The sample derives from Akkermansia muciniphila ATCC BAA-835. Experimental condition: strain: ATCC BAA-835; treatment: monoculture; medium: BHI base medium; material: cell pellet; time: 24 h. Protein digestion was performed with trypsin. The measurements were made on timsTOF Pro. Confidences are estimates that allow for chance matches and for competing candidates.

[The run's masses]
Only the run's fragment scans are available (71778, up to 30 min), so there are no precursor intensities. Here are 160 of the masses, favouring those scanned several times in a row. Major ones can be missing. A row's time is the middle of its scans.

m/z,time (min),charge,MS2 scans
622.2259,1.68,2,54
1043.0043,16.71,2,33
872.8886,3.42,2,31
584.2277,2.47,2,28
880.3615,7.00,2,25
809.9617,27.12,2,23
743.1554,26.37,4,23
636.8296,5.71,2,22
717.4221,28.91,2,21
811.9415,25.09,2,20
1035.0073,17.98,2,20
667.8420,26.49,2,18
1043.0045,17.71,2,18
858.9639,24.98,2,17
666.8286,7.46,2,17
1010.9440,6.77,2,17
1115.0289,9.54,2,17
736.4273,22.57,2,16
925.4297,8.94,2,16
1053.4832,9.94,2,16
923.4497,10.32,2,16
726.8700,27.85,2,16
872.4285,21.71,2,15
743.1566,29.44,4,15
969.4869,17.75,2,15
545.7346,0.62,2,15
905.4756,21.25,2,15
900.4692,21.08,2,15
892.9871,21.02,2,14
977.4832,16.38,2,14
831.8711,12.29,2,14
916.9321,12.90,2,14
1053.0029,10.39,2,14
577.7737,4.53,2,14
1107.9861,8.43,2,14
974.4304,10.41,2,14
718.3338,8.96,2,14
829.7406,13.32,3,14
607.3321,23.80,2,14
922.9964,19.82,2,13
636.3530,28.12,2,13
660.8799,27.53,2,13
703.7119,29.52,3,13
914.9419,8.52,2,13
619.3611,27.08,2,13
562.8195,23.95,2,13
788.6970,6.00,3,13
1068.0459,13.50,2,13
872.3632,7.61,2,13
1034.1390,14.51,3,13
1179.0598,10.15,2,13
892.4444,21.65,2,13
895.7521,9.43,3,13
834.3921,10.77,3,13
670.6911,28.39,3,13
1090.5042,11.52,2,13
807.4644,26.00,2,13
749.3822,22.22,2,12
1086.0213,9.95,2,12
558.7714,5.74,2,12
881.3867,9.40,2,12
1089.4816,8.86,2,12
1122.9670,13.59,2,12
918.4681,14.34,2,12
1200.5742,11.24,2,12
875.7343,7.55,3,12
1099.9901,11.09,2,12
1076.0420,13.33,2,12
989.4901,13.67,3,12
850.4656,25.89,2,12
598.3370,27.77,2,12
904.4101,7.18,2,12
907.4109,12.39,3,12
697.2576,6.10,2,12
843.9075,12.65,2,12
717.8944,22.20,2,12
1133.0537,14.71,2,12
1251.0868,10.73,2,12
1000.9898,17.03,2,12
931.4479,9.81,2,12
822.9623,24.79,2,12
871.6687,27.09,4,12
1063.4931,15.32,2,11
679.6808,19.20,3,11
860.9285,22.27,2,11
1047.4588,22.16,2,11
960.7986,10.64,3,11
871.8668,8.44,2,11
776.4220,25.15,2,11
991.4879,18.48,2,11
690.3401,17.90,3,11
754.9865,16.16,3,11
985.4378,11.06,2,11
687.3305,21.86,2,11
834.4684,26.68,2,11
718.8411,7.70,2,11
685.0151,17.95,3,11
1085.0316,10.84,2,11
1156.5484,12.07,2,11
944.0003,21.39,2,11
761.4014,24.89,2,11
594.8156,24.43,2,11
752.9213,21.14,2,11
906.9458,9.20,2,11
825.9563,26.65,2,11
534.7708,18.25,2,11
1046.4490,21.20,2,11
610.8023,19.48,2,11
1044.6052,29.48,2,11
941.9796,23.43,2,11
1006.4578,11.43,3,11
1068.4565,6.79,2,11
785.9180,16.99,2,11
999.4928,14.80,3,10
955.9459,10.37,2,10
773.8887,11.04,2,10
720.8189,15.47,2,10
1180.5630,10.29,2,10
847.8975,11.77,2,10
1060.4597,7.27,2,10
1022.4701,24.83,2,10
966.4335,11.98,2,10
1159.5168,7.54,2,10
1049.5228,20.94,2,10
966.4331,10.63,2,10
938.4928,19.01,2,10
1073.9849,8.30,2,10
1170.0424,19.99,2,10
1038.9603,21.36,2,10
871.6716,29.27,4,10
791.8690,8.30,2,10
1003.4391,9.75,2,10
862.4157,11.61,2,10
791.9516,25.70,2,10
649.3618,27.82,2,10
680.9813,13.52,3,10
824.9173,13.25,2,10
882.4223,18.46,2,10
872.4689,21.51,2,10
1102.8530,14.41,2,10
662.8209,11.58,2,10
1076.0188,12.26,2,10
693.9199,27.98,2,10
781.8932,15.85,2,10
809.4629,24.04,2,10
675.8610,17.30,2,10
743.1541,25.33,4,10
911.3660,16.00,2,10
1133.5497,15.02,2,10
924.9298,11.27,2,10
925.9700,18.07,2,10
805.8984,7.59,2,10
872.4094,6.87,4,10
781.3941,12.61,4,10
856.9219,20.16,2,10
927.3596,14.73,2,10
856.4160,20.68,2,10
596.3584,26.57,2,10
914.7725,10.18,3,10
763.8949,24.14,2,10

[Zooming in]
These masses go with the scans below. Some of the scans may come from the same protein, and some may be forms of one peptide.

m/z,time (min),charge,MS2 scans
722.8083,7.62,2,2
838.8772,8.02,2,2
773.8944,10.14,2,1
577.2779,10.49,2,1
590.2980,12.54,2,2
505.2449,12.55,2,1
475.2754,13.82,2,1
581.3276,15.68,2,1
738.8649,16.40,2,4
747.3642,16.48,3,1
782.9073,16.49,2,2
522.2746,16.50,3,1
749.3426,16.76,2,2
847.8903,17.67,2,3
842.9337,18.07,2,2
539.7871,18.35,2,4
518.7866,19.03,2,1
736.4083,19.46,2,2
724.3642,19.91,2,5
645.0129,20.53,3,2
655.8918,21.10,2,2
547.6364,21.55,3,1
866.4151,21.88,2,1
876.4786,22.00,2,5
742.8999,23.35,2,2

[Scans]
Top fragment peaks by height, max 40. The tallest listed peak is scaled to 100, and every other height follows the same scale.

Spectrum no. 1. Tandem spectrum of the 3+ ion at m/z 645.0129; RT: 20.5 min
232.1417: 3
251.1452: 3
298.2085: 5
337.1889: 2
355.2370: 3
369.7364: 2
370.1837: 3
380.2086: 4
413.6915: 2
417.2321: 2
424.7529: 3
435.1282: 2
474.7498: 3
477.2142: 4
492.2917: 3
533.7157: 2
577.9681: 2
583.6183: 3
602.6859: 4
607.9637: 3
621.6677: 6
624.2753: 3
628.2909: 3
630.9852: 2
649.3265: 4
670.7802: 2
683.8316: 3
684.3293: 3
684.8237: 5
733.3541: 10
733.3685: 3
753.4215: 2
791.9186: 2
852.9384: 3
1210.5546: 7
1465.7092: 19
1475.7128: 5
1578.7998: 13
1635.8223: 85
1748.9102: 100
Assigned peaks: 232.1417 -> y2, 492.2917 -> y4, 370.1837 -> y6²⁺, 413.6915 -> y7²⁺, 1210.5546 -> y11, 683.8316 -> y12²⁺, 1465.7092 -> y13, 733.3685 -> y13²⁺, 1578.7998 -> y14, 1635.8223 -> y15, 1748.9102 -> y16, 298.2085 -> b3, 355.2370 -> b4, 684.3293 -> y12²⁺ isotope
Top hit: ALLGLVRPTEGSC(cam)SIFGR
Assignment confidence: 99%
Other candidates: none found

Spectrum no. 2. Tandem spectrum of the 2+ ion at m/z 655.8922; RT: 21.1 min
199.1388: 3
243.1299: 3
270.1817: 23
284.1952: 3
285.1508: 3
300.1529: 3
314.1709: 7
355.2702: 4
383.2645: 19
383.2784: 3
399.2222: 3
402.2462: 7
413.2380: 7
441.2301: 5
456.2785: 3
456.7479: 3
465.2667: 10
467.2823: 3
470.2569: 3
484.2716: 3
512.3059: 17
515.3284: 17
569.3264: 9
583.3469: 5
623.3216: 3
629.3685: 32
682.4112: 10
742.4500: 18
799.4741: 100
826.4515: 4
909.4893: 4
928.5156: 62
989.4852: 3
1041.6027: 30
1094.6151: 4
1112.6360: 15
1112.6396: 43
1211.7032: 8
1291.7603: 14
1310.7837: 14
Assigned peaks: 402.2462 -> y3, 515.3284 -> y4, 629.3685 -> y5, 742.4500 -> y6, 799.4741 -> y7, 928.5156 -> y8, 1041.6027 -> y9, 1112.6396 -> y10, 1211.7032 -> y11, 270.1817 -> b3, 383.2645 -> b4, 512.3059 -> b5, 569.3264 -> b6, 682.4112 -> b7, 1094.6151 -> y10-H2O, 355.2702 -> a4, 284.1952 -> internal VAL, 300.1529 -> internal LEG, 314.1709 -> internal ALE, 413.2380 -> internal VALE
Top hit: VVALEGINLNIR
Assignment confidence: 99%
Other candidates: none found

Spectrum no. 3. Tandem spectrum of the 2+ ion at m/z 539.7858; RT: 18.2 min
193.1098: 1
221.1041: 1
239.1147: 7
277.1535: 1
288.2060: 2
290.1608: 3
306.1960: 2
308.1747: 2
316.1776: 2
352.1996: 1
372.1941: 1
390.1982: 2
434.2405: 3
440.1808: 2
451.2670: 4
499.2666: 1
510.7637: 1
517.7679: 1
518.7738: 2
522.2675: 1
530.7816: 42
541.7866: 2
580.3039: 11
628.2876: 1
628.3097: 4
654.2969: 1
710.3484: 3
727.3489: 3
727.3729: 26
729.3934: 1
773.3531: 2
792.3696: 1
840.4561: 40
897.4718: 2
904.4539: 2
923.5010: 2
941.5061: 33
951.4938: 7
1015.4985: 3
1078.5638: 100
Assigned peaks: 288.2060 -> y2, 451.2670 -> y3, 580.3039 -> y4, 727.3729 -> y5, 840.4561 -> y6, 941.5061 -> y7, 239.1147 -> b2, 352.1996 -> b3, 499.2666 -> b4, 628.3097 -> b5, 904.4539 -> b7, 434.2405 -> y3-NH3, 710.3484 -> y5-NH3, 923.5010 -> y7-H2O, 221.1041 -> b2-H2O, 773.3531 -> b6-H2O, 530.7816 -> parent-H2O²⁺, 1078.5638 -> parent, 277.1535 -> internal YL, 440.1808 -> internal FEY
Top hit: HTIFEYLR
Assignment confidence: 99%
Other candidates: none found

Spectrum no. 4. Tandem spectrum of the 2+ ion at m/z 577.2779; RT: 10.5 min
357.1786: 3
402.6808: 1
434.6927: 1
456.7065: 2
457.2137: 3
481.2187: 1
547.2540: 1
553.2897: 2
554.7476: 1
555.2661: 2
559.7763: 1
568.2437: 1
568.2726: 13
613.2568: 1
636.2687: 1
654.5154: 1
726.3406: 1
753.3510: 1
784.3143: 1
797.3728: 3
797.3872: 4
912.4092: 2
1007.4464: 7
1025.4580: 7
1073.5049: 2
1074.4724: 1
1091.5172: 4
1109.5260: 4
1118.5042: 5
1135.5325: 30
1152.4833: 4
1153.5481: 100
Assigned peaks: -
Top hit: not identified

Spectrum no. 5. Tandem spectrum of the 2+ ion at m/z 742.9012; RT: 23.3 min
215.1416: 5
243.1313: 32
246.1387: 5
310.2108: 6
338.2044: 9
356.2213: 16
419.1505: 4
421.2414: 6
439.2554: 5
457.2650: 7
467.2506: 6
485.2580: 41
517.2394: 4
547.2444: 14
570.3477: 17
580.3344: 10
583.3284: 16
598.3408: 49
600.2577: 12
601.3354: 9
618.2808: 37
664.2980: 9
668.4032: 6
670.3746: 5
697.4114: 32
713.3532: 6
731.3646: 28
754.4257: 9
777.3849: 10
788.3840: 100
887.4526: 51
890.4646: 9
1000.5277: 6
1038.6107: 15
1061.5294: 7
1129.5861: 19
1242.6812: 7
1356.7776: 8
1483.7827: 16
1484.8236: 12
Assigned peaks: 547.2444 -> y5, 618.2808 -> y6, 731.3646 -> y7, 788.3840 -> y8, 887.4526 -> y9, 1000.5277 -> y10, 1129.5861 -> y11, 1242.6812 -> y12, 243.1313 -> b2, 356.2213 -> b3, 485.2580 -> b4, 598.3408 -> b5, 697.4114 -> b6, 754.4257 -> b7, 713.3532 -> y7-H2O, 338.2044 -> b3-H2O, 467.2506 -> b4-H2O, 580.3344 -> b5-H2O, 215.1416 -> a2, 457.2650 -> a4, 570.3477 -> a5
Top hit: ELLELVGLADAADR
Assignment confidence: 99%
Other candidates: none found

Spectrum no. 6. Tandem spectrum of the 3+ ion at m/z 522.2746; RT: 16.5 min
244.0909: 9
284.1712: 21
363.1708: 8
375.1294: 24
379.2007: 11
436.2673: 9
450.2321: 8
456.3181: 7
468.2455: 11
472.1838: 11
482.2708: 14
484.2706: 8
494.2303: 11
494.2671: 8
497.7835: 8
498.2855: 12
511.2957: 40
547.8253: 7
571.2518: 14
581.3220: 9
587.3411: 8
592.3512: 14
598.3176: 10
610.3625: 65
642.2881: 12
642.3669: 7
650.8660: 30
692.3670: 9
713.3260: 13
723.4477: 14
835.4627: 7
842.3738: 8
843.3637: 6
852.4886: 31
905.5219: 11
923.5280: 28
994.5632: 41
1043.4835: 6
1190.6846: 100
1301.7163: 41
Assigned peaks: 284.1712 -> y2, 511.2957 -> y4, 610.3625 -> y5, 723.4477 -> y6, 852.4886 -> y7, 923.5280 -> y8, 994.5632 -> y9, 497.7835 -> y9²⁺, 1190.6846 -> y11, 375.1294 -> b3, 472.1838 -> b4, 571.2518 -> b5, 642.2881 -> b6, 713.3260 -> b7, 842.3738 -> b8, 494.2671 -> y4-NH3, 835.4627 -> y7-NH3, 905.5219 -> y8-H2O, 1301.7163 -> y12-NH3, 650.8660 -> y12-H2O²⁺, 244.0909 -> internal DQ, 468.2455 -> internal PVAAE
Top hit: MDQPVAAEIVNLHK
Assignment confidence: 99%
Other candidates: none found

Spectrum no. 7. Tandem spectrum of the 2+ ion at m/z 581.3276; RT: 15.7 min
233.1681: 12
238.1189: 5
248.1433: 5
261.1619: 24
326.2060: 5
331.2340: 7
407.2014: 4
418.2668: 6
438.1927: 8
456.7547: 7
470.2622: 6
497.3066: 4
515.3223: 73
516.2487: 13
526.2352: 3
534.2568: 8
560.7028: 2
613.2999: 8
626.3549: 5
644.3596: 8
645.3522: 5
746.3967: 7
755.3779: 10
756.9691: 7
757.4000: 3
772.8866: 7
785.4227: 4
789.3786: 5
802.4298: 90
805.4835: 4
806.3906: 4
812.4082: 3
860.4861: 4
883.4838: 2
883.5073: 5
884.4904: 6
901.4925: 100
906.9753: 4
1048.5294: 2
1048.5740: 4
Assigned peaks: 418.2668 -> y4, 515.3223 -> y5, 644.3596 -> y6, 802.4298 -> y8, 901.4925 -> y9, 1048.5740 -> y10, 261.1619 -> b2, 497.3066 -> y5-H2O, 626.3549 -> y6-H2O, 883.4838 -> y9-H2O, 233.1681 -> a2
Top hit: IFVGTEPASLK
Assignment confidence: 99%
Other candidates: none found

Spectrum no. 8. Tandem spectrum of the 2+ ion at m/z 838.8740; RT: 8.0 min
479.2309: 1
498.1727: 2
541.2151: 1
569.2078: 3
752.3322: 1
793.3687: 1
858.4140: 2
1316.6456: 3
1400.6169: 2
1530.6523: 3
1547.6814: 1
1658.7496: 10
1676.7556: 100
Assigned peaks: 479.2309 -> y5, 858.4140 -> y8, 1316.6456 -> y12, 498.1727 -> b4, 569.2078 -> b5, 1530.6523 -> b14, 541.2151 -> a5, 1676.7556 -> parent
Top hit: EC(cam)AHAHIHELSGGMK
Assignment confidence: 90%
Other candidates: none found

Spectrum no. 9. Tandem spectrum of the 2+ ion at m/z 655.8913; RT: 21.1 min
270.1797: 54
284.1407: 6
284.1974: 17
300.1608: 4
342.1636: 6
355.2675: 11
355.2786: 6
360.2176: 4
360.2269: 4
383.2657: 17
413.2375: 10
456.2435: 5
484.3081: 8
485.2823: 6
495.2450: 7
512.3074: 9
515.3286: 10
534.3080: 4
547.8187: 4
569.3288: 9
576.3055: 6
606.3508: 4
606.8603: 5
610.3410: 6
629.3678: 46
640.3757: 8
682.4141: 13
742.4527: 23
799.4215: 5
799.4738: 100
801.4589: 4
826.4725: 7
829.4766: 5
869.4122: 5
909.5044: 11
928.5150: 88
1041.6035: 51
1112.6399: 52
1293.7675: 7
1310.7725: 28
The same precursor as scan 2 and at about the same time. Shared peaks include scan 2's b7, y4, y5, y6, y7, y8, y9 and y10.
Assigned peaks: 515.3286 -> y4, 629.3678 -> y5, 742.4527 -> y6, 799.4738 -> y7, 928.5150 -> y8, 1041.6035 -> y9, 1112.6399 -> y10, 606.3508 -> y11²⁺, 270.1797 -> b3, 383.2657 -> b4, 512.3074 -> b5, 569.3288 -> b6, 682.4141 -> b7, 456.2435 -> y8-NH3²⁺, 547.8187 -> y10-H2O²⁺, 355.2675 -> a4, 484.3081 -> a5, 1310.7725 -> parent, 284.1974 -> internal VAL, 413.2375 -> internal VALE
Top hit: VVALEGINLNIR
Assignment confidence: 99%
Other candidates: none found

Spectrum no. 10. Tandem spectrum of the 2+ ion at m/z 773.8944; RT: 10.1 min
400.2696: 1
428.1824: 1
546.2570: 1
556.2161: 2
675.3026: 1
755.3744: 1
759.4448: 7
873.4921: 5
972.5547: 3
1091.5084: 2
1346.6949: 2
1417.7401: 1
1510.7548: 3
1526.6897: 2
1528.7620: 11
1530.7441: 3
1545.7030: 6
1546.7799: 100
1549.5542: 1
Assigned peaks: 400.2696 -> y3, 759.4448 -> y6, 873.4921 -> y7, 972.5547 -> y8, 1346.6949 -> y12, 1417.7401 -> y13, 428.1824 -> b5-H2O, 1546.7799 -> parent
Top hit: EAGSTEVNPVYRPK
Assignment confidence: 90%
Other candidates: none found

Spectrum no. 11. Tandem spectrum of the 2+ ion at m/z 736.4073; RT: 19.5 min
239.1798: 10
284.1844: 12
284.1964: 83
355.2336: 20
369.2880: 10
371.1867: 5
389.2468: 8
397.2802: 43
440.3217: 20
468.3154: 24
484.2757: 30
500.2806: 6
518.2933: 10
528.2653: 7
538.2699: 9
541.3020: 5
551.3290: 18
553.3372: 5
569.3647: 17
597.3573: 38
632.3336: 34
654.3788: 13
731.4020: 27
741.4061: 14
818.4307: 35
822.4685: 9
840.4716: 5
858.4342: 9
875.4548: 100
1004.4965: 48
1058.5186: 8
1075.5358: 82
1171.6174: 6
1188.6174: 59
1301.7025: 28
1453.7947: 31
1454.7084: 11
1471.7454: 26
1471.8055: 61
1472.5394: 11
Assigned peaks: 389.2468 -> y3, 518.2933 -> y4, 632.3336 -> y5, 731.4020 -> y6, 818.4307 -> y7, 875.4548 -> y8, 1004.4965 -> y9, 1075.5358 -> y10, 538.2699 -> y10²⁺, 1188.6174 -> y11, 1301.7025 -> y12, 284.1964 -> b3, 397.2802 -> b4, 468.3154 -> b5, 597.3573 -> b6, 654.3788 -> b7, 741.4061 -> b8, 840.4716 -> b9, 500.2806 -> y4-H2O, 858.4342 -> y8-NH3, 822.4685 -> b9-H2O, 440.3217 -> a5, 569.3647 -> a6, 1471.8055 -> parent
Top hit: GLLIAEGSVNELTR
Assignment confidence: 99%
Other candidates: none found

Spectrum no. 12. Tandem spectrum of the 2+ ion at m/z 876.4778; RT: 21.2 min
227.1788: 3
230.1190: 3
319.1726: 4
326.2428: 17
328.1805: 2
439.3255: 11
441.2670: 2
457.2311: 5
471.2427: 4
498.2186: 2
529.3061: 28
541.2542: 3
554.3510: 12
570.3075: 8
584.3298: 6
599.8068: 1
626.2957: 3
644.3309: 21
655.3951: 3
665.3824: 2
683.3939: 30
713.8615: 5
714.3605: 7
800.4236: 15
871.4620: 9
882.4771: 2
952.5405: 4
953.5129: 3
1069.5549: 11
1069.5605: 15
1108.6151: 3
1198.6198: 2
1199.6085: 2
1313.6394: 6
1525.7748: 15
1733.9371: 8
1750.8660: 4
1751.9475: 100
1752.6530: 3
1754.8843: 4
Assigned peaks: 319.1726 -> y3, 529.3061 -> y5, 644.3309 -> y6, 800.4236 -> y8, 871.4620 -> y9, 1069.5605 -> y11, 1198.6198 -> y12, 599.8068 -> y12²⁺, 1313.6394 -> y13, 713.8615 -> y14²⁺, 1525.7748 -> y15, 227.1788 -> b2, 326.2428 -> b3, 439.3255 -> b4, 554.3510 -> b5, 683.3939 -> b6, 952.5405 -> b9, 1108.6151 -> b11, 665.3824 -> b6-H2O, 1751.9475 -> parent, 441.2670 -> internal LVLD, 457.2311 -> internal VLDE, 714.3605 -> y14²⁺ isotope
Top hit: LLVLDEPTAGVDPLGSR
Assignment confidence: 99%
Other candidates: none found

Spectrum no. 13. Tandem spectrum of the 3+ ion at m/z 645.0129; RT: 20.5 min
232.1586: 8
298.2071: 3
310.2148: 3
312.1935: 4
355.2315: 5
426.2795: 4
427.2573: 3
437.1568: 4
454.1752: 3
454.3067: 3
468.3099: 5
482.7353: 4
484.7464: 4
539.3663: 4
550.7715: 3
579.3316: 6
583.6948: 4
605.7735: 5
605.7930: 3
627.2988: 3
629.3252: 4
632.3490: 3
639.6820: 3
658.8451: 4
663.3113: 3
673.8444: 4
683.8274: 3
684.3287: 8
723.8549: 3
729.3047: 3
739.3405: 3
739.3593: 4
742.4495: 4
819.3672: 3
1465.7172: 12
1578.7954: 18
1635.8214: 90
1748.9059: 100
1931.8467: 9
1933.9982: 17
The same precursor as scan 1 and at about the same time. The peaks in common include scan 1's b3, b4, y12²⁺, y13, y14, y15 and y16.
Assigned peaks: 579.3316 -> y5, 739.3593 -> y6, 605.7735 -> y11²⁺, 683.8274 -> y12²⁺, 1465.7172 -> y13, 1578.7954 -> y14, 1635.8214 -> y15, 1748.9059 -> y16, 298.2071 -> b3, 355.2315 -> b4, 468.3099 -> b5, 426.2795 -> internal GLVR
Top hit: ALLGLVRPTEGSC(cam)SIFGR
Assignment confidence: 90%
Other candidates: none found

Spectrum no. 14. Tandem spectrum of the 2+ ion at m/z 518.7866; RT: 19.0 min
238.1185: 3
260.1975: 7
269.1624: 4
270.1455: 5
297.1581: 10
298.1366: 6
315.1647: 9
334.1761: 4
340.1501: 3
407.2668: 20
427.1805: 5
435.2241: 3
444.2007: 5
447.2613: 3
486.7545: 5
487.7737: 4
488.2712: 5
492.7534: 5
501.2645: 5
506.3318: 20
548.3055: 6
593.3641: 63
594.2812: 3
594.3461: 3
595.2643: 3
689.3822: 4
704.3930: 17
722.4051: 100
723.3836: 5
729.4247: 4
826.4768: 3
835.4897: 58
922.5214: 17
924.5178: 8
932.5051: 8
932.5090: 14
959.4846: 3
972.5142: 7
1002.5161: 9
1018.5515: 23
Assigned peaks: 260.1975 -> y2, 407.2668 -> y3, 506.3318 -> y4, 593.3641 -> y5, 722.4051 -> y6, 835.4897 -> y7, 922.5214 -> y8, 315.1647 -> b3, 704.3930 -> y6-H2O, 297.1581 -> b3-H2O, 298.1366 -> b3-NH3, 427.1805 -> b4-NH3, 334.1761 -> internal SVF, 447.2613 -> internal SVFL
Top hit: NSLESVFLK
Assignment confidence: 99%
Other candidates: none found

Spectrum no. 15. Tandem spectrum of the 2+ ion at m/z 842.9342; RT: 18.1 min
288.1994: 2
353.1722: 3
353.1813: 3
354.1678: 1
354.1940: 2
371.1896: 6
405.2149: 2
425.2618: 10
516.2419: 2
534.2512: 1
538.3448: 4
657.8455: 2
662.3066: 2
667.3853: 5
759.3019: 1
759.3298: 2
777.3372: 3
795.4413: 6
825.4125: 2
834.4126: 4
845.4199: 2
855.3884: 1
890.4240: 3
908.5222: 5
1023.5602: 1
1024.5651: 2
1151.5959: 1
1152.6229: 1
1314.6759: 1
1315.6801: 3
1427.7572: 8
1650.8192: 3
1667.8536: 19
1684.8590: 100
Assigned peaks: 288.1994 -> y2, 425.2618 -> y3, 538.3448 -> y4, 667.3853 -> y5, 795.4413 -> y6, 908.5222 -> y7, 1023.5602 -> y8, 1151.5959 -> y9, 1314.6759 -> y10, 657.8455 -> y10²⁺, 1427.7572 -> y11, 371.1896 -> b3, 534.2512 -> b4, 662.3066 -> b5, 777.3372 -> b6, 890.4240 -> b7, 353.1813 -> b3-H2O, 354.1678 -> b3-NH3, 516.2419 -> b4-H2O, 759.3298 -> b6-H2O, 834.4126 -> parent-NH3²⁺, 1684.8590 -> parent
Top hit: EQLYQDIQEIHLR
Assignment confidence: 99%
Other candidates: none found

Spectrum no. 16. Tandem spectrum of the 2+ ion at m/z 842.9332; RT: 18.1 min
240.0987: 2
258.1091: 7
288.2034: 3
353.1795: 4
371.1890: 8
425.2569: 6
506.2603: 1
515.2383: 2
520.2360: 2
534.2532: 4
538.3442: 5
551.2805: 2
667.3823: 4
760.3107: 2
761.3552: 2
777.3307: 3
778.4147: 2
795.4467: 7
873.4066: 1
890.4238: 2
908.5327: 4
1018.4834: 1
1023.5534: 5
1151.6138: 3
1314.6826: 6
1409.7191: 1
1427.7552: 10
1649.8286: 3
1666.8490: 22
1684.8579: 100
Same precursor as scan 15 and at about the same time. Recurring here: that scan's y4, y5, y6, y7, y8, y9, y10 and y11.
Assigned peaks: 288.2034 -> y2, 425.2569 -> y3, 538.3442 -> y4, 667.3823 -> y5, 795.4467 -> y6, 908.5327 -> y7, 1023.5534 -> y8, 1151.6138 -> y9, 1314.6826 -> y10, 1427.7552 -> y11, 778.4147 -> y12²⁺, 258.1091 -> b2, 371.1890 -> b3, 534.2532 -> b4, 777.3307 -> b6, 890.4238 -> b7, 1018.4834 -> b8, 240.0987 -> b2-H2O, 353.1795 -> b3-H2O, 760.3107 -> b6-NH3, 873.4066 -> b7-NH3, 506.2603 -> a4, 1684.8579 -> parent, 520.2360 -> internal LYQD
Top hit: EQLYQDIQEIHLR
Assignment confidence: 99%
Other candidates: none found

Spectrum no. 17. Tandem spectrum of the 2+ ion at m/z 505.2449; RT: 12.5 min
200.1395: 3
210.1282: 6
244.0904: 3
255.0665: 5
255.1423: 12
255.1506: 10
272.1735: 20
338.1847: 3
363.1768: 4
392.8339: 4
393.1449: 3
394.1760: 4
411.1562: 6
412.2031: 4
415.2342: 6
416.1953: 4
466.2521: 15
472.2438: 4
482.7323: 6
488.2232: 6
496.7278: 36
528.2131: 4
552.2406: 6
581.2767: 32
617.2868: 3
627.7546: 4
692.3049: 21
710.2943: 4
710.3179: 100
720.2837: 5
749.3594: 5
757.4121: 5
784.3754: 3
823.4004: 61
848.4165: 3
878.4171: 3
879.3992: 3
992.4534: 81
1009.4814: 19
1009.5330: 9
Assigned peaks: 272.1735 -> y2, 466.2521 -> y4, 581.2767 -> y5, 710.3179 -> y6, 823.4004 -> y7, 412.2031 -> y7²⁺, 255.1423 -> y2-NH3, 692.3049 -> y6-H2O, 496.7278 -> parent-NH3²⁺, 1009.4814 -> parent
Top hit: WLEDGHPR
Assignment confidence: 99%
Other candidates: none found

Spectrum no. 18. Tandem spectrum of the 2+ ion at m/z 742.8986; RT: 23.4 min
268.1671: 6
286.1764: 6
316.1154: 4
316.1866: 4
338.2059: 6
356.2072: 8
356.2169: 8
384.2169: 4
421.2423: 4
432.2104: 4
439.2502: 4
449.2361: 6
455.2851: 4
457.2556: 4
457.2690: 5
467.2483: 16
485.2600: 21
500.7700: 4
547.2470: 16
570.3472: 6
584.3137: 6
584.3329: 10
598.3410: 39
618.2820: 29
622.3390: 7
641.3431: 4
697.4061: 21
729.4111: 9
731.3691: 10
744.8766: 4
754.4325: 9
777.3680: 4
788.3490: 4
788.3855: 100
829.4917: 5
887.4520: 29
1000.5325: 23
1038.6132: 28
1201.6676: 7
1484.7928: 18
The same precursor as scan 5 and at about the same time. Shared peaks include that scan's b6, b7, y5, y6, y7, y8, y9 and y10.
Assigned peaks: 547.2470 -> y5, 618.2820 -> y6, 731.3691 -> y7, 788.3855 -> y8, 887.4520 -> y9, 1000.5325 -> y10, 500.7700 -> y10²⁺, 356.2169 -> b3, 485.2600 -> b4, 598.3410 -> b5, 697.4061 -> b6, 754.4325 -> b7, 338.2059 -> b3-H2O, 467.2483 -> b4-H2O, 570.3472 -> a5, 1484.7928 -> parent, 455.2851 -> internal LELV
Top hit: ELLELVGLADAADR
Assignment confidence: 99%
Other candidates: none found

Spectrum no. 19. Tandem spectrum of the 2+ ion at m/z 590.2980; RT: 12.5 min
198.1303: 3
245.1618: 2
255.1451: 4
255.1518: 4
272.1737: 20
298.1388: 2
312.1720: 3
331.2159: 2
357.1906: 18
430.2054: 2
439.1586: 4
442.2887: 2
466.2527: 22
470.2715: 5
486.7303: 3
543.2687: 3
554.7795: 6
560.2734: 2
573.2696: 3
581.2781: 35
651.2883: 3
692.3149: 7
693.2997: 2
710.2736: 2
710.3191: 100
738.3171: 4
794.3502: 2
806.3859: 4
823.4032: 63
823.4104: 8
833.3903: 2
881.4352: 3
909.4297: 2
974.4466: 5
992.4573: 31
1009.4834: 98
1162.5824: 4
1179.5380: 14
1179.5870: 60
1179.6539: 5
Compared with scan 17, the neutral mass is about 170.11 Da heavier. The peaks in common include scan 17's y2, y4, y5, y6 and y7.
Assigned peaks: 272.1737 -> y2, 466.2527 -> y4, 581.2781 -> y5, 710.3191 -> y6, 823.4032 -> y7, 1009.4834 -> y8, 554.7795 -> y9²⁺, 357.1906 -> b3, 470.2715 -> b4, 255.1451 -> y2-NH3, 692.3149 -> y6-H2O, 693.2997 -> y6-NH3, 806.3859 -> y7-NH3, 992.4573 -> y8-NH3, 1179.5870 -> parent, 439.1586 -> internal EDGH
Top hit: AVWLEDGHPR
Assignment confidence: 99%
Other candidates: none found

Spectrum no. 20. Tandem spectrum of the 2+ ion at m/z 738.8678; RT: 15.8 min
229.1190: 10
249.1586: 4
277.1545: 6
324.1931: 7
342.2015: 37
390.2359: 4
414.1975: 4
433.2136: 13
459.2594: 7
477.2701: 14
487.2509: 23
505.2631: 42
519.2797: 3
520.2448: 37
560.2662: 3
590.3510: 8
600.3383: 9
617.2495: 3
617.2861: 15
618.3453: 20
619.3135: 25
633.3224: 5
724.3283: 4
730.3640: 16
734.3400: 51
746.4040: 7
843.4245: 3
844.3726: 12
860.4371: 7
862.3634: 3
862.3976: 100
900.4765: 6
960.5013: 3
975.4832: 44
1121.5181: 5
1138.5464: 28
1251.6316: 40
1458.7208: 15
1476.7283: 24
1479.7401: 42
Assigned peaks: -
Top hit: unidentified

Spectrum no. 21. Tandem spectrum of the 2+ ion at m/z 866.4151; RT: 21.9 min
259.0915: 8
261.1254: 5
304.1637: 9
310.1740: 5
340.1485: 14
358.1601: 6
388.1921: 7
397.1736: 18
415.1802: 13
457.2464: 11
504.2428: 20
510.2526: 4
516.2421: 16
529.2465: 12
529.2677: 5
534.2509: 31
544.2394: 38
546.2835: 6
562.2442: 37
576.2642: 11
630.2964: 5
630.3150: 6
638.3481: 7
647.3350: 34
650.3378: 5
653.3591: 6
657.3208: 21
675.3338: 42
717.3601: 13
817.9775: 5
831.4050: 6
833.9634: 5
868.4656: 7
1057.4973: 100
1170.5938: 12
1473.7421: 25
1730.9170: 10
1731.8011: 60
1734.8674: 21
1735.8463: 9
Assigned peaks: 310.1740 -> y2, 457.2464 -> y3, 717.3601 -> y5, 831.4050 -> y6, 1057.4973 -> y8, 529.2465 -> y8²⁺, 1170.5938 -> y9, 1473.7421 -> y12, 259.0915 -> b2, 358.1601 -> b3, 415.1802 -> b4, 562.2442 -> b5, 675.3338 -> b6, 340.1485 -> b3-H2O, 397.1736 -> b4-H2O, 544.2394 -> b5-H2O, 657.3208 -> b6-H2O, 534.2509 -> a5, 647.3350 -> a6, 261.1254 -> internal PY, 304.1637 -> internal VGF
Top hit: EEVGFLPENPYFYK
Assignment confidence: 99%
Other candidates: none found

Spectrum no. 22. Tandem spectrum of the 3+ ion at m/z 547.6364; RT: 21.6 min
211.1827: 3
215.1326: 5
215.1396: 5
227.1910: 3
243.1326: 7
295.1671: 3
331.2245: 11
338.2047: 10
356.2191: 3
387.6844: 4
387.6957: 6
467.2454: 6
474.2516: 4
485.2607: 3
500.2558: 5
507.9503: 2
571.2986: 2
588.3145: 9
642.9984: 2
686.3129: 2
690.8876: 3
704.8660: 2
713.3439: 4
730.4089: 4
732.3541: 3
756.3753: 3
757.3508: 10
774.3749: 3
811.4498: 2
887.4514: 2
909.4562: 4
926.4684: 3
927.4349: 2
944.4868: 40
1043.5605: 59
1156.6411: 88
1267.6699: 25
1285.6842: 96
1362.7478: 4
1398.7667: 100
Against scan 5, the neutral mass is about 156.10 Da heavier. The peaks in common include that scan's b2, b3 and b4. Shifted by that mass: scan 5's y6 to 774.3749 (y7 here), y8 to 944.4868 (y9 here), y9 to 1043.5605 (y10 here), y10 to 1156.6411 (y11 here), y11 to 1285.6842 (y12 here).
Assigned peaks: 331.2245 -> y2, 588.3145 -> y5, 774.3749 -> y7, 387.6957 -> y7²⁺, 944.4868 -> y9, 1043.5605 -> y10, 1156.6411 -> y11, 1285.6842 -> y12, 1398.7667 -> y13, 243.1326 -> b2, 356.2191 -> b3, 485.2607 -> b4, 500.2558 -> y4-NH3, 571.2986 -> y5-NH3, 686.3129 -> y6-NH3, 756.3753 -> y7-H2O, 757.3508 -> y7-NH3, 926.4684 -> y9-H2O, 1267.6699 -> y12-H2O, 690.8876 -> y13-H2O²⁺, 338.2047 -> b3-H2O, 467.2454 -> b4-H2O, 215.1396 -> a2
Top hit: ELLELVGLADAADRR
Assignment confidence: 99%
Other candidates: none found

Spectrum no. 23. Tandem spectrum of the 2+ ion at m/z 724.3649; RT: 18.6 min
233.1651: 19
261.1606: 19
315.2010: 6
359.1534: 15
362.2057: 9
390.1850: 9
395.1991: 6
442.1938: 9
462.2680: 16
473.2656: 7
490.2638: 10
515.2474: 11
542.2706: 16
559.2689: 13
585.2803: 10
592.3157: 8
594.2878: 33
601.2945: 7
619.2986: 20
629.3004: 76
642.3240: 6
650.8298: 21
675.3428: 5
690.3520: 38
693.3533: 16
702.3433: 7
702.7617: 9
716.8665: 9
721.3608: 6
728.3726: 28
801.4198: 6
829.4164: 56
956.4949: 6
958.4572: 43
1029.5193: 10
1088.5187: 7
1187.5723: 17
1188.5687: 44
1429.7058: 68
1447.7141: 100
Assigned peaks: 395.1991 -> y3, 542.2706 -> y4, 629.3004 -> y5, 728.3726 -> y6, 829.4164 -> y7, 958.4572 -> y8, 1029.5193 -> y9, 515.2474 -> y9²⁺, 1187.5723 -> y11, 594.2878 -> y11²⁺, 650.8298 -> y12²⁺, 261.1606 -> b2, 362.2057 -> b3, 490.2638 -> b5, 619.2986 -> b6, 585.2803 -> y11-H2O²⁺, 642.3240 -> y12-NH3²⁺, 601.2945 -> b6-H2O, 702.3433 -> b7-H2O, 801.4198 -> b8-H2O, 233.1651 -> a2, 462.2680 -> a5, 1447.7141 -> parent, 359.1534 -> internal TGAE
Top hit: FLTGAETVSFYGR
Assignment confidence: 99%
Other candidates: none found

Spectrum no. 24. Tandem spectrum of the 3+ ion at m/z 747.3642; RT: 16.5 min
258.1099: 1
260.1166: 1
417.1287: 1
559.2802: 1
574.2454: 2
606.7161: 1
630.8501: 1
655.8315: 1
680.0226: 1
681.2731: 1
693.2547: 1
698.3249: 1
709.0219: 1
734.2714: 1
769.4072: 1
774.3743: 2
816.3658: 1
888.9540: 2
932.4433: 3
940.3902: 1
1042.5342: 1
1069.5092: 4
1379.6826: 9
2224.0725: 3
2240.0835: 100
Assigned peaks: 774.3743 -> y6, 932.4433 -> y8, 1069.5092 -> y9, 769.4072 -> y13²⁺, 709.0219 -> y18³⁺, 574.2454 -> b5, 816.3658 -> b7, 1042.5342 -> b9, 1379.6826 -> b12, 888.9540 -> y15-H2O²⁺, 2240.0835 -> parent
Top hit: DSDKQEILLEHASPELMER
Assignment confidence: 90%
Other candidates: none found

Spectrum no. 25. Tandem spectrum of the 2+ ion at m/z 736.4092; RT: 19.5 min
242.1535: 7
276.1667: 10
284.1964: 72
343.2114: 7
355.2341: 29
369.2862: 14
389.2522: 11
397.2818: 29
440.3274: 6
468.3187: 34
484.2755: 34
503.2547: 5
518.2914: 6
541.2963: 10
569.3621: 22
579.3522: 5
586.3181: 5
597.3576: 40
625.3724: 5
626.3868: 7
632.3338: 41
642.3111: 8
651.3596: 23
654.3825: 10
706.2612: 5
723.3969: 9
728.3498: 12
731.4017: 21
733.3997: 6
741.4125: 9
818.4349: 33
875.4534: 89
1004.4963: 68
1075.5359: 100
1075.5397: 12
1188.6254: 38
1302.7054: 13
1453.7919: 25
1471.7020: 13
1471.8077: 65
Same precursor as scan 11 and at about the same time. Shared peaks include that scan's y4, y5, y6, y7, y8, y9, y10 and y11.
Assigned peaks: 276.1667 -> y2, 389.2522 -> y3, 518.2914 -> y4, 632.3338 -> y5, 731.4017 -> y6, 818.4349 -> y7, 875.4534 -> y8, 1004.4963 -> y9, 1075.5397 -> y10, 1188.6254 -> y11, 651.3596 -> y12²⁺, 284.1964 -> b3, 397.2818 -> b4, 468.3187 -> b5, 597.3576 -> b6, 654.3825 -> b7, 741.4125 -> b8, 579.3522 -> b6-H2O, 723.3969 -> b8-H2O, 369.2862 -> a4, 569.3621 -> a6, 626.3868 -> a7, 1471.8077 -> parent
Top hit: GLLIAEGSVNELTR
Assignment confidence: 99%
Other candidates: none found

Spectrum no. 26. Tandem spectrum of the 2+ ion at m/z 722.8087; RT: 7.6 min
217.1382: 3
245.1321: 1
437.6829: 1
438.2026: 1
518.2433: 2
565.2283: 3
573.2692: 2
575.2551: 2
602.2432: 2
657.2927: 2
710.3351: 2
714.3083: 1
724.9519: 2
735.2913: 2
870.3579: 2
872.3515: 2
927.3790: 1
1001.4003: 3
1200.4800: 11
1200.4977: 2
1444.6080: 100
Assigned peaks: 518.2433 -> y5, 575.2551 -> y6, 735.2913 -> y7, 872.3515 -> y8, 1001.4003 -> y9, 565.2283 -> y11²⁺, 1200.4800 -> y12, 657.2927 -> y13²⁺, 245.1321 -> b2, 573.2692 -> b6, 710.3351 -> b7, 870.3579 -> b8, 927.3790 -> b9, 217.1382 -> a2, 714.3083 -> parent-NH3²⁺, 1444.6080 -> parent
Top hit: MIAGAEHC(cam)GPGGC(cam)K
Assignment confidence: 99%
Other candidates: none found

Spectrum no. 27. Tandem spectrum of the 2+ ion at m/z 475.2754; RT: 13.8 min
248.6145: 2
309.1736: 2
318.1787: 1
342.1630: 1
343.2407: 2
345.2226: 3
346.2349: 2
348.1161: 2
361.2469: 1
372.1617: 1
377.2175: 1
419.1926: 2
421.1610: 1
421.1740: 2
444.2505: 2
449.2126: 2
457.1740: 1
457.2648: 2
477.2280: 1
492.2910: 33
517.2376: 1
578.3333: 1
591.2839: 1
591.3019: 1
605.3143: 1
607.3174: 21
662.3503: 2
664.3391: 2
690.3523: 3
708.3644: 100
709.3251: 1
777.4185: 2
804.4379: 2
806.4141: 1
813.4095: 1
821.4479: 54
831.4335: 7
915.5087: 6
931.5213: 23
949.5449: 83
Assigned peaks: 345.2226 -> y3, 492.2910 -> y4, 607.3174 -> y5, 708.3644 -> y6, 821.4479 -> y7, 662.3503 -> b6, 690.3523 -> y6-H2O, 949.5449 -> parent, 318.1787 -> internal FGI
Top hit: KLTDFGIR
Assignment confidence: 99%
Other candidates: none found

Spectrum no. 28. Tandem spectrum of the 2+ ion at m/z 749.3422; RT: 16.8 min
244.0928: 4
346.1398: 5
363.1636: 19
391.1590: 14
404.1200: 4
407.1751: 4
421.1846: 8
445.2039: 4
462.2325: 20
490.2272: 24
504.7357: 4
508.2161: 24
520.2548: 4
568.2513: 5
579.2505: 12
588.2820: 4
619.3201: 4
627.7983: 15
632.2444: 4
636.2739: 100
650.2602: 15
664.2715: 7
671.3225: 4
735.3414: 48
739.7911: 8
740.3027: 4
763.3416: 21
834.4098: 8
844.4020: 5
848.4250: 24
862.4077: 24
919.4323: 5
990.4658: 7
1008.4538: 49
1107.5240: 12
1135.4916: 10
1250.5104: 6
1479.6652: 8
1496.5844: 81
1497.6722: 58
Assigned peaks: 421.1846 -> y4, 508.2161 -> y5, 579.2505 -> y6, 636.2739 -> y7, 735.3414 -> y8, 848.4250 -> y9, 1008.4538 -> y10, 504.7357 -> y10²⁺, 1107.5240 -> y11, 627.7983 -> y12²⁺, 244.0928 -> b3, 391.1590 -> b4, 490.2272 -> b5, 650.2602 -> b6, 763.3416 -> b7, 862.4077 -> b8, 919.4323 -> b9, 990.4658 -> b10, 632.2444 -> b6-H2O, 844.4020 -> b8-H2O, 363.1636 -> a4, 462.2325 -> a5, 834.4098 -> a8, 1497.6722 -> parent, 407.1751 -> internal FVC(cam), 520.2548 -> internal FVC(cam)L
Top hit: GGEFVC(cam)LVGASGC(cam)GK
Assignment confidence: 99%
Other candidates: none found

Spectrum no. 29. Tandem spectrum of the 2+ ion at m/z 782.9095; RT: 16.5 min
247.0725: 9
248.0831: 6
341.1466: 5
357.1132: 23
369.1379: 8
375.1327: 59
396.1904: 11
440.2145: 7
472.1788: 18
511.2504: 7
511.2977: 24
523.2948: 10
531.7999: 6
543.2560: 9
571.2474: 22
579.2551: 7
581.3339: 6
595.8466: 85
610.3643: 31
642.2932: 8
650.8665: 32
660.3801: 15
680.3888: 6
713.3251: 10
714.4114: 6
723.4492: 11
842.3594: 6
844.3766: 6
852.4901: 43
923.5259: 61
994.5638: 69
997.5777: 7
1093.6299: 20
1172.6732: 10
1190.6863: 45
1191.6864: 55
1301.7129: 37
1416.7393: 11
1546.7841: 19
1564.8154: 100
The same neutral mass as scan 6, at another charge and at about the same time. Shared peaks include scan 6's b8, y4, y5, y6, y7, y8, y9 and y11.
Assigned peaks: 511.2977 -> y4, 610.3643 -> y5, 723.4492 -> y6, 852.4901 -> y7, 923.5259 -> y8, 994.5638 -> y9, 1093.6299 -> y10, 1190.6863 -> y11, 595.8466 -> y11²⁺, 247.0725 -> b2, 375.1327 -> b3, 472.1788 -> b4, 571.2474 -> b5, 642.2932 -> b6, 713.3251 -> b7, 842.3594 -> b8, 1172.6732 -> y11-H2O, 1301.7129 -> y12-NH3, 650.8665 -> y12-H2O²⁺, 1416.7393 -> y13-NH3, 543.2560 -> a5, 1564.8154 -> parent, 341.1466 -> internal DQP, 440.2145 -> internal DQPV, 1191.6864 -> y11 isotope
Top hit: MDQPVAAEIVNLHK
Assignment confidence: 99%
Other candidates: none found

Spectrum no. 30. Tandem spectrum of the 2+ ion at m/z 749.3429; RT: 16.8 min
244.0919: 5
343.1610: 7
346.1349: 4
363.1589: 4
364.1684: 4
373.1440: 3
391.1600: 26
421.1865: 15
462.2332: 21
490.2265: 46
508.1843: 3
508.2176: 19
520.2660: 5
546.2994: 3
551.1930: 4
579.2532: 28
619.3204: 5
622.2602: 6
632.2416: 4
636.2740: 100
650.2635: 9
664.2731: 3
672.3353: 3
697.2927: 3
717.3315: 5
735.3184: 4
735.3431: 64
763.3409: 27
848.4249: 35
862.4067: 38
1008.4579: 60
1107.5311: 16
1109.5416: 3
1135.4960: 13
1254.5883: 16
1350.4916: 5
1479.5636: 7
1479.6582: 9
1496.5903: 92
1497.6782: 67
The same precursor as scan 28 and at about the same time. Shared peaks include scan 28's y4, y5, y6, y7, y8, y9, y10 and y11.
Assigned peaks: 364.1684 -> y3, 421.1865 -> y4, 508.2176 -> y5, 579.2532 -> y6, 636.2740 -> y7, 735.3431 -> y8, 848.4249 -> y9, 1008.4579 -> y10, 1107.5311 -> y11, 1254.5883 -> y12, 244.0919 -> b3, 391.1600 -> b4, 490.2265 -> b5, 650.2635 -> b6, 763.3409 -> b7, 862.4067 -> b8, 717.3315 -> y8-H2O, 373.1440 -> b4-H2O, 632.2416 -> b6-H2O, 462.2332 -> a5, 622.2602 -> a6, 1497.6782 -> parent
Top hit: GGEFVC(cam)LVGASGC(cam)GK
Assignment confidence: 99%
Other candidates: none found

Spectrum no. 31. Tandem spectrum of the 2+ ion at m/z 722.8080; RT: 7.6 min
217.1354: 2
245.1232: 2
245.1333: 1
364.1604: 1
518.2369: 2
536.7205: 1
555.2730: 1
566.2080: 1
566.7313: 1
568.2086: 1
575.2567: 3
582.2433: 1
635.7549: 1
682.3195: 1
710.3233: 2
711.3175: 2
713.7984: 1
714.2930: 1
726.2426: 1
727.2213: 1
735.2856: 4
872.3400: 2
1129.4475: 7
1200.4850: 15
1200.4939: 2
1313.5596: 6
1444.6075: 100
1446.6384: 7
Same precursor as scan 26 and at about the same time. Shared peaks include scan 26's b2, b7, y5, y6, y7, y8 and y12.
Assigned peaks: 364.1604 -> y3, 518.2369 -> y5, 575.2567 -> y6, 735.2856 -> y7, 872.3400 -> y8, 536.7205 -> y10²⁺, 1129.4475 -> y11, 1200.4850 -> y12, 1313.5596 -> y13, 245.1333 -> b2, 710.3233 -> b7, 217.1354 -> a2, 713.7984 -> parent-H2O²⁺, 714.2930 -> parent-NH3²⁺, 1444.6075 -> parent
Top hit: MIAGAEHC(cam)GPGGC(cam)K
Assignment confidence: 99%
Other candidates: none found

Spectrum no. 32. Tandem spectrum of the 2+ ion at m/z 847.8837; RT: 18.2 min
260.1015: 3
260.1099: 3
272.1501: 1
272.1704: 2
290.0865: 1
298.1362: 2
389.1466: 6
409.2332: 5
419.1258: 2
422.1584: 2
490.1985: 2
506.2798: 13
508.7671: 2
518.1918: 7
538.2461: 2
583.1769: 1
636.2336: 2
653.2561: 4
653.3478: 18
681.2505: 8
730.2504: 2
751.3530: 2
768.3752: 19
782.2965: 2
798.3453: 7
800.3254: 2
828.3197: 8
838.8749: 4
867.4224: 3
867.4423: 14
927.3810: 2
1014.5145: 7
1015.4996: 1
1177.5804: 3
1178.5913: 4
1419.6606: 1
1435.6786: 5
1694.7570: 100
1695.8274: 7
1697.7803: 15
Assigned peaks: 272.1704 -> y2, 409.2332 -> y3, 506.2798 -> y4, 653.3478 -> y5, 768.3752 -> y6, 867.4423 -> y7, 1014.5145 -> y8, 1177.5804 -> y9, 1435.6786 -> y11, 798.3453 -> y12²⁺, 260.1099 -> b2, 389.1466 -> b3, 518.1918 -> b4, 681.2505 -> b5, 828.3197 -> b6, 927.3810 -> b7, 751.3530 -> y6-NH3, 653.2561 -> a5, 800.3254 -> a6, 838.8749 -> parent-H2O²⁺, 1694.7570 -> parent
Top hit: VC(cam)EEYFVDFPHPR
Assignment confidence: 99%
Other candidates: none found

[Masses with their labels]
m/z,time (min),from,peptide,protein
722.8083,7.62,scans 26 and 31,MIAGAEHC(cam)GPGGC(cam)K,ABC transporter related (B2UND4)
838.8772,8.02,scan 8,EC(cam)AHAHIHELSGGMK,ABC transporter related (B2UND4)
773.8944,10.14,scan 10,EAGSTEVNPVYRPK,Glycosyl transferase family 51 (B2UPQ3)
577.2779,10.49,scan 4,unlabelled,-
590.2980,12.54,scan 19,AVWLEDGHPR,ABC transporter related (B2UMM2)
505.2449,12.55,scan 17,WLEDGHPR,ABC transporter related (B2UMM2)
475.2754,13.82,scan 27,KLTDFGIR,Glycosyl transferase family 51 (B2UPQ3)
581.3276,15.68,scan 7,IFVGTEPASLK,Glycosyl transferase family 51 (B2UPQ3)
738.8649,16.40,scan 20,unlabelled,-
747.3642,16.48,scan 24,DSDKQEILLEHASPELMER,ABC transporter related (B2UMM2)
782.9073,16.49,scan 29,MDQPVAAEIVNLHK,ABC transporter related (B2UMM2)
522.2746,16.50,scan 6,MDQPVAAEIVNLHK,ABC transporter related (B2UMM2)
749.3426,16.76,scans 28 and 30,GGEFVC(cam)LVGASGC(cam)GK,ABC transporter related (B2UND4)
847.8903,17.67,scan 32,VC(cam)EEYFVDFPHPR,ABC transporter related (B2UND4)
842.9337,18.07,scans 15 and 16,EQLYQDIQEIHLR,ABC transporter related (B2UND4)
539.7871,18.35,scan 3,HTIFEYLR,Glycosyl transferase family 51 (B2UPQ3)
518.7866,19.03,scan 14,NSLESVFLK,ABC transporter related (B2UMM2)
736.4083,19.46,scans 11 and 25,GLLIAEGSVNELTR,ABC transporter related (B2UMM2)
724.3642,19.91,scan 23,FLTGAETVSFYGR,ABC transporter related (B2UMM2)
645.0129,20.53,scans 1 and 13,ALLGLVRPTEGSC(cam)SIFGR,ABC transporter related (B2UMM2)
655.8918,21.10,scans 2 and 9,VVALEGINLNIR,ABC transporter related (B2UND4)
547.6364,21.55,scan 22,ELLELVGLADAADRR,ABC transporter related (B2UMM2)
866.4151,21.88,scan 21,EEVGFLPENPYFYK,ABC transporter related (B2UMM2)
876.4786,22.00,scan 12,LLVLDEPTAGVDPLGSR,ABC transporter related (B2UMM2)
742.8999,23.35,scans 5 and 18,ELLELVGLADAADR,ABC transporter related (B2UMM2)

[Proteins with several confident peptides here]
- Scans 1, 5, 6, 11, 12, 13, 14, 17, 18, 19, 21, 22, 23, 24, 25 and 29: 12 peptides of ABC transporter related (Amuc_1760, B2UMM2). These scans cover residues 1-14, 57-74, 83-109, 124-138, 162-178, 217-249 and 260-278 of its 292 residues.
- Scans 2, 8, 9, 15, 16, 26, 28, 30, 31 and 32: 6 peptides of ABC transporter related (Amuc_0408, B2UND4). These scans cover residues 1-14, 31-57, 138-152, 183-195 and 227-239 of its 262 residues.
- Scans 3, 7, 10 and 27: 4 peptides of Glycosyl transferase family 51 (Amuc_2122, B2UPQ3). These scans cover residues 488-495, 500-524 and 714-721 of its 829 residues.